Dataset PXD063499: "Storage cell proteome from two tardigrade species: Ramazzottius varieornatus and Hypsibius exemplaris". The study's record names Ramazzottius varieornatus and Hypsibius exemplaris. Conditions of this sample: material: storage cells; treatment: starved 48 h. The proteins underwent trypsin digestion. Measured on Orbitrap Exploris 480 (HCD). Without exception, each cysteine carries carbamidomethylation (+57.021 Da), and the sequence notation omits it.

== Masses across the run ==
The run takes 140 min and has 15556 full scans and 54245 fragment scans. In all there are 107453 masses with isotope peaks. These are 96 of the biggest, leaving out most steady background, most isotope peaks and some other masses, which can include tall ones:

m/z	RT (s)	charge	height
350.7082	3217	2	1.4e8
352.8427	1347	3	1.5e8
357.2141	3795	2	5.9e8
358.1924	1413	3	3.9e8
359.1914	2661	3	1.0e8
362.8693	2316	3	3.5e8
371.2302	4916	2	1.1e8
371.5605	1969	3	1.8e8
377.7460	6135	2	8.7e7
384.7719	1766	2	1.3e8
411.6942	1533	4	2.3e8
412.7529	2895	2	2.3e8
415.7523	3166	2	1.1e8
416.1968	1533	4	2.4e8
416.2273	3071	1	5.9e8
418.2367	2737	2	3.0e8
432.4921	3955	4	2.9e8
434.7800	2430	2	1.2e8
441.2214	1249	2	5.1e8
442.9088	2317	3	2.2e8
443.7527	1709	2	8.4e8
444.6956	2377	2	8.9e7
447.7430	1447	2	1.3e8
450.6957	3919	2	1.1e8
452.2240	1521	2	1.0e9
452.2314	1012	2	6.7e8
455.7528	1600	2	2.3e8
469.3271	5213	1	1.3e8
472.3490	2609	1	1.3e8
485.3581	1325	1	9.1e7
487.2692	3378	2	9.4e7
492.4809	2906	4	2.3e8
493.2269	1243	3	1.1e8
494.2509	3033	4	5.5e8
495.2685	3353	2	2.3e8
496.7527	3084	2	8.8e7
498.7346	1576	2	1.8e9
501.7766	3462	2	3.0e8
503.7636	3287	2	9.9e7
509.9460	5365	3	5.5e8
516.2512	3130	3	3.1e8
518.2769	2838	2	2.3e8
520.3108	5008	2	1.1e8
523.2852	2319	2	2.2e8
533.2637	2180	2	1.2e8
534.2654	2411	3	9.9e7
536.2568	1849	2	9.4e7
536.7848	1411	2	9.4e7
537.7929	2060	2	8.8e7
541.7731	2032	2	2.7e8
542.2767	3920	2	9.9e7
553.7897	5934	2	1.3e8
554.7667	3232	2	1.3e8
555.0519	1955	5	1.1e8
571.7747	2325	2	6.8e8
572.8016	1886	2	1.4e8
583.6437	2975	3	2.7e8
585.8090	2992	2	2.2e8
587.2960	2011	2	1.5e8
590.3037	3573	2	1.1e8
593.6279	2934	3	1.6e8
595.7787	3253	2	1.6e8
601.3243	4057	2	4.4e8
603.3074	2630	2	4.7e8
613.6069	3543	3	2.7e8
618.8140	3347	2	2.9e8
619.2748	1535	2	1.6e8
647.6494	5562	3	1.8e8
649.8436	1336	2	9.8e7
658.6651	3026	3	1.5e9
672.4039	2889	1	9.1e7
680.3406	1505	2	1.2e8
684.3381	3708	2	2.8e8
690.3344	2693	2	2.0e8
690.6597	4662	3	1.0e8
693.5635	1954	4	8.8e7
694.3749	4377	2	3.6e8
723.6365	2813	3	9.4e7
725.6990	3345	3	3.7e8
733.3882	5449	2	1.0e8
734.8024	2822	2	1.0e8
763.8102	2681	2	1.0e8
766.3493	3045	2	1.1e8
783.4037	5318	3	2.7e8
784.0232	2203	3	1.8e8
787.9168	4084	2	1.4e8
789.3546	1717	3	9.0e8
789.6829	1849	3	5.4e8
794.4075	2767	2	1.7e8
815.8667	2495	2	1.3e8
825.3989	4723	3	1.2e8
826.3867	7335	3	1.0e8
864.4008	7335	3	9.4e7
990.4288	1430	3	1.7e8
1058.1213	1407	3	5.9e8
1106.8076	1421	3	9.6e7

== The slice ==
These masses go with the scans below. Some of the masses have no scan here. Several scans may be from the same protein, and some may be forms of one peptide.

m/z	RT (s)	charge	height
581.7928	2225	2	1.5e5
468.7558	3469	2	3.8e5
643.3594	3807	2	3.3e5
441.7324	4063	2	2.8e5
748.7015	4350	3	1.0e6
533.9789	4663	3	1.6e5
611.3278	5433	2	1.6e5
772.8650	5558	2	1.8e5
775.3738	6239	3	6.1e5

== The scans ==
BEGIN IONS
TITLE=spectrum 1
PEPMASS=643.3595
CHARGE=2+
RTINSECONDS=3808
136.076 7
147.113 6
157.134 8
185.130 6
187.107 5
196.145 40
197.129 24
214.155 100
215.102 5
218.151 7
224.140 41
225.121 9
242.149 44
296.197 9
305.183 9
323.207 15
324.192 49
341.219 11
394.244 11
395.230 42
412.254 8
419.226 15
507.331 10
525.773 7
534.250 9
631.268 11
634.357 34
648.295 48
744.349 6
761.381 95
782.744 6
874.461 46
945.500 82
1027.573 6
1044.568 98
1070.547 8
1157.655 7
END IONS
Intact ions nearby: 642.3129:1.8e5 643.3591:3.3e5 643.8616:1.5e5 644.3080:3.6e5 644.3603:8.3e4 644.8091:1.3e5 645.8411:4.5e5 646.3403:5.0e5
Best match: QIVAILNDNSAK
ID confidence: secure, 99%
Protein: Thioredoxin domain-containing protein (RvY_03892-1, A0A1D1UVB2)
Fragment ions:
| m/z | ion |
|---|---|
| 147.11 | y1 |
| 157.13 | internal AI-CO |
| 185.13 | internal AI |
| 214.16 | a2 |
| 218.15 | y2 |
| 224.14 | b2-H2O |
| 225.12 | b2-NH3 |
| 242.15 | b2 |
| 305.18 | y3 |
| 323.21 | b3-H2O |
| 324.19 | b3-NH3 |
| 341.22 | b3 |
| 394.24 | b4-H2O |
| 395.23 | b4-NH3 |
| 412.25 | b4 |
| 419.23 | y4 |
| 507.33 | b5-H2O |
| 534.25 | y5 |
| 631.27 | y6-NH3 |
| 634.36 | parent-H2O++ |
| 648.30 | y6 |
| 744.35 | y7-NH3 |
| 761.38 | y7 |
| 874.46 | y8 |
| 945.50 | y9 |
| 1044.57 | y10 |
| 1157.66 | y11 |

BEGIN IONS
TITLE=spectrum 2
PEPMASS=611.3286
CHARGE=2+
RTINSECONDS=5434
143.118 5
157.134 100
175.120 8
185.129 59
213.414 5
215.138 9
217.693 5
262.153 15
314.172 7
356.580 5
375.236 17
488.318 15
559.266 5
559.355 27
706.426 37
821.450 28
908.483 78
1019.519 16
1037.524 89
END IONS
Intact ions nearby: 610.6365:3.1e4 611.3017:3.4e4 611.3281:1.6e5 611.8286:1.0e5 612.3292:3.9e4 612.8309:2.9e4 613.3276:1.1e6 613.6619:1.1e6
Best match: ALESDFALLSR
ID confidence: secure, 99%
Protein: Dynactin subunit 2 (RvY_17315-1, A0A1D1W5L9)
Fragment ions:
| m/z | ion |
|---|---|
| 157.13 | a2 |
| 175.12 | y1 |
| 185.13 | b2 |
| 262.15 | y2 |
| 314.17 | b3 |
| 375.24 | y3 |
| 488.32 | y4 |
| 559.36 | y5 |
| 706.43 | y6 |
| 821.45 | y7 |
| 908.48 | y8 |
| 1019.52 | y9-H2O |
| 1037.52 | y9 |

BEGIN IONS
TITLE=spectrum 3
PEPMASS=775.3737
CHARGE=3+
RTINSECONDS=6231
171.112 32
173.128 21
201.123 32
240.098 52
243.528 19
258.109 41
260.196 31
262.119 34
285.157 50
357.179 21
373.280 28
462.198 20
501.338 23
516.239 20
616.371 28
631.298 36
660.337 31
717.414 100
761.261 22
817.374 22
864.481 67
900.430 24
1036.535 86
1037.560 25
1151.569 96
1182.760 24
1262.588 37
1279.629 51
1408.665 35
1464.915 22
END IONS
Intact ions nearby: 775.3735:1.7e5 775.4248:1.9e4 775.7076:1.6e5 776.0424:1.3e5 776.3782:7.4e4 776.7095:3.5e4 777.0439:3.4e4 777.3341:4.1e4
Best match: GINFGAEQVEQDGDFTDQLIK
ID confidence: secure, 99%
Protein: DUF3105 domain-containing protein (RvY_11907-1, A0A1D1VHM7)
Fragment ions:
| m/z | ion |
|---|---|
| 171.11 | b2 |
| 240.10 | internal EQ-H2O |
| 258.11 | internal EQ |
| 260.20 | y2 |
| 262.12 | internal NF |
| 285.16 | b3 |
| 357.18 | internal EQV |
| 373.28 | y3 |
| 501.34 | y4 |
| 616.37 | y5 |
| 631.30 | y11-H2O++ |
| 717.41 | y6 |
| 817.37 | b8 |
| 864.48 | y7 |
| 1036.54 | y9 |
| 1151.57 | y10 |
| 1262.59 | y11-NH3 |
| 1279.63 | y11 |
| 1408.67 | y12 |

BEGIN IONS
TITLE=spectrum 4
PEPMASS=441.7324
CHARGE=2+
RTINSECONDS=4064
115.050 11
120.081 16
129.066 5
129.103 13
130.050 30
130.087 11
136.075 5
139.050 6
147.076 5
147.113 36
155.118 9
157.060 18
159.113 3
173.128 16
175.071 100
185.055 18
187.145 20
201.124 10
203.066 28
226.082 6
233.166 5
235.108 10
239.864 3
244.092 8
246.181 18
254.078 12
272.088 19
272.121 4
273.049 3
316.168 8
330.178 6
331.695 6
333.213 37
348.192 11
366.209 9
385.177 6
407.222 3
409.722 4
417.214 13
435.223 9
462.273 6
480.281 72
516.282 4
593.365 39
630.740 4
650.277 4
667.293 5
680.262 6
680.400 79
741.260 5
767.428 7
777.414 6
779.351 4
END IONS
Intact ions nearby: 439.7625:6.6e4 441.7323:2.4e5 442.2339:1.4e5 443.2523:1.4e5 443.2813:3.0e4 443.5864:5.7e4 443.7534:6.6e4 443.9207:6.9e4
Best match: DSSLFSVK
ID confidence: secure, 99%
Protein: Thioredoxin domain-containing protein (RvY_03892-1, A0A1D1UVB2)
Fragment ions:
| m/z | ion |
|---|---|
| 120.08 | immonium F |
| 129.10 | y1-H2O |
| 130.09 | y1-NH3 |
| 147.11 | y1 |
| 173.13 | internal SL-CO |
| 175.07 | a2 |
| 185.06 | b2-H2O |
| 201.12 | internal SL |
| 203.07 | b2 |
| 235.11 | internal FS |
| 246.18 | y2 |
| 272.09 | b3-H2O |
| 330.18 | internal SLF-H2O |
| 331.70 | y6-H2O++ |
| 333.21 | y3 |
| 348.19 | internal SLF |
| 435.22 | internal SSLF |
| 462.27 | y4-H2O |
| 480.28 | y4 |
| 593.37 | y5 |
| 680.40 | y6 |
| 767.43 | y7 |

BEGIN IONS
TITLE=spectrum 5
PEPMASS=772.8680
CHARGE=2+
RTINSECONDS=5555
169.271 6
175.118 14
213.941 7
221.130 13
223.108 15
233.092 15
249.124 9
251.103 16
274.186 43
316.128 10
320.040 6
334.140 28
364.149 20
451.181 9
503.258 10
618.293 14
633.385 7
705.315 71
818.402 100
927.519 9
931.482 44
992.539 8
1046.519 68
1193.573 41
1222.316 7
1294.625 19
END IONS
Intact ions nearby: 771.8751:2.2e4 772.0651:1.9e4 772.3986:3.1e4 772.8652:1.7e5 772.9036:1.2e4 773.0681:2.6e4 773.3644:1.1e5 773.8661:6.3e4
Best match: YSTFDILSDNDVR
ID confidence: secure, 99%
Protein: Thioredoxin domain-containing protein (RvY_03892-1, A0A1D1UVB2)
Fragment ions:
| m/z | ion |
|---|---|
| 175.12 | y1 |
| 221.13 | internal TF-CO |
| 223.11 | a2 |
| 233.09 | b2-H2O |
| 249.12 | internal TF |
| 251.10 | b2 |
| 274.19 | y2 |
| 334.14 | b3-H2O |
| 364.15 | internal TFD |
| 451.18 | internal STFD |
| 503.26 | y4 |
| 618.29 | y5 |
| 705.32 | y6 |
| 818.40 | y7 |
| 931.48 | y8 |
| 1046.52 | y9 |
| 1193.57 | y10 |
| 1294.63 | y11 |

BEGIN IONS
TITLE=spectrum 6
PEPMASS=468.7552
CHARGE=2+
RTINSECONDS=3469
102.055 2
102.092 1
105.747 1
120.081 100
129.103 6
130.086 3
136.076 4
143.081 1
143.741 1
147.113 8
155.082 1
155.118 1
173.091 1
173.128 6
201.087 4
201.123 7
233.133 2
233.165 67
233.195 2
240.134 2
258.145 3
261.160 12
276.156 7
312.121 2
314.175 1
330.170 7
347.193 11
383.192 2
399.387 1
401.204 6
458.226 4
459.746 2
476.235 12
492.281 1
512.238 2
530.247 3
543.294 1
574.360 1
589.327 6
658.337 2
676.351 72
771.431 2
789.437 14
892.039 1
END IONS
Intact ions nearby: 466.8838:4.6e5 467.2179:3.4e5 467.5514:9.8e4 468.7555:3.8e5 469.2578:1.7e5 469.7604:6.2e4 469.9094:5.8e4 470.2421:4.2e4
Best match: FLSIEAEK
ID confidence: secure, 99%
Protein: Thioredoxin domain-containing protein (RvY_03892-1, A0A1D1UVB2)
Fragment ions:
| m/z | ion |
|---|---|
| 102.06 | immonium E |
| 120.08 | immonium F |
| 129.10 | y1-H2O |
| 130.09 | y1-NH3 |
| 147.11 | y1 |
| 173.09 | internal EA-CO |
| 173.13 | internal LS-CO |
| 201.09 | internal EA |
| 201.12 | internal LS |
| 233.17 | a2 |
| 258.15 | y2-H2O |
| 261.16 | b2 |
| 276.16 | y2 |
| 330.17 | y3-NH3 |
| 347.19 | y3 |
| 401.20 | internal SIEA |
| 458.23 | y4-H2O |
| 459.75 | parent-H2O++ |
| 476.24 | y4 |
| 658.34 | y6-H2O |
| 676.35 | y6 |
| 771.43 | y7-H2O |
| 789.44 | y7 |

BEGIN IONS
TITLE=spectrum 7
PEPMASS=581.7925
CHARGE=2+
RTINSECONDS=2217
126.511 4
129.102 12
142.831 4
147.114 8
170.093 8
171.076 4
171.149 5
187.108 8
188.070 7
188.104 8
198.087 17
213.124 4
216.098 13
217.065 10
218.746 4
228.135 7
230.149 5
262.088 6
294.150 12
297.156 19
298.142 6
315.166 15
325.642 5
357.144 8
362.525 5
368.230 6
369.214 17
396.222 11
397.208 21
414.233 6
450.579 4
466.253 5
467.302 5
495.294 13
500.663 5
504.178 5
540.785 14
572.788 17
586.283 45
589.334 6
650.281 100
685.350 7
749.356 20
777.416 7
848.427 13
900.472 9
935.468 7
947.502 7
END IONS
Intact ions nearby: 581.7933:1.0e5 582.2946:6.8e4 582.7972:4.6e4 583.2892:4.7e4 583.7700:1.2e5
Best match: QSVVVPGSDM(+15.99)K
ID confidence: secure, 99%
Protein: DUF3105 domain-containing protein (RvY_11907-1, A0A1D1VHM7)
Fragment ions:
| m/z | ion |
|---|---|
| 129.10 | y1-H2O |
| 147.11 | y1 |
| 187.11 | internal SV |
| 188.10 | a2 |
| 198.09 | b2-H2O |
| 216.10 | b2 |
| 230.15 | y2-CH4SO |
| 294.15 | y2 |
| 297.16 | b3-H2O |
| 298.14 | b3-NH3 |
| 315.17 | b3 |
| 325.64 | y6++ |
| 357.14 | internal PGSD |
| 396.22 | b4-H2O |
| 397.21 | b4-NH3 |
| 414.23 | b4 |
| 495.29 | b5-H2O |
| 504.18 | internal PGSDM(+15.99) |
| 572.79 | parent-H2O++ |
| 586.28 | y6-CH4SO |
| 650.28 | y6 |
| 685.35 | y7-CH4SO |
| 749.36 | y7 |
| 848.43 | y8 |
| 947.50 | y9 |

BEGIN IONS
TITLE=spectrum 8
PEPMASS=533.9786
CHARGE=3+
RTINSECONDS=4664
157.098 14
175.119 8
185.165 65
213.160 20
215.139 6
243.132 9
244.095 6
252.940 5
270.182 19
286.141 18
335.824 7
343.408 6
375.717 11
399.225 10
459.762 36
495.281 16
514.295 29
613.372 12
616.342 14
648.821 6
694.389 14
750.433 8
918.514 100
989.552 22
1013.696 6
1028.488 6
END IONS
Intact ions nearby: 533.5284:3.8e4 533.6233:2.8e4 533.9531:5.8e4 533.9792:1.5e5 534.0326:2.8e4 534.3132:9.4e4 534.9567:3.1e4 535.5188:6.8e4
Best match: VLGVELAPAHVPLER
ID confidence: secure, 99%
Protein: Acyltransferase (RvY_15711-1, A0A1D1VX17)
Fragment ions:
| m/z | ion |
|---|---|
| 157.10 | internal GV |
| 175.12 | y1 |
| 185.17 | a2 |
| 213.16 | b2 |
| 215.14 | internal EL-CO |
| 243.13 | internal EL |
| 270.18 | b3 |
| 286.14 | internal GVE |
| 375.72 | y6++ |
| 399.23 | internal LGVE |
| 459.76 | y8++ |
| 495.28 | y9++ |
| 514.30 | y4 |
| 613.37 | y5 |
| 616.34 | y11++ |
| 694.39 | y13++ |
| 750.43 | y6 |
| 918.51 | y8 |
| 989.55 | y9 |

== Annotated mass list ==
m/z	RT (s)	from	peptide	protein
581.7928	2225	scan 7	QSVVVPGSDM(+15.99)K	DUF3105 domain-containing protein (A0A1D1VHM7)
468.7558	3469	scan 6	FLSIEAEK	Thioredoxin domain-containing protein (A0A1D1UVB2)
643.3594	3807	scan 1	QIVAILNDNSAK	Thioredoxin domain-containing protein (A0A1D1UVB2)
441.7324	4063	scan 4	DSSLFSVK	Thioredoxin domain-containing protein (A0A1D1UVB2)
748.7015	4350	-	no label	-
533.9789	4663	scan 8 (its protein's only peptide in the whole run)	VLGVELAPAHVPLER	Acyltransferase (A0A1D1VX17) (rests on one peptide)
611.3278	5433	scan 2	ALESDFALLSR	Dynactin subunit 2 (A0A1D1W5L9)
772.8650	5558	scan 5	YSTFDILSDNDVR	Thioredoxin domain-containing protein (A0A1D1UVB2)
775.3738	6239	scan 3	GINFGAEQVEQDGDFTDQLIK	DUF3105 domain-containing protein (A0A1D1VHM7)

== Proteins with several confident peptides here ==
- Scans 1, 4, 5 and 6: 4 peptides of Thioredoxin domain-containing protein (RvY_03892-1, A0A1D1UVB2). These scans cover residues 62-77 and 169-193 of its 238 residues.
- Scans 3 and 7: 2 peptides of DUF3105 domain-containing protein (RvY_11907-1, A0A1D1VHM7). These scans cover residues 233-264 of its 279 residues.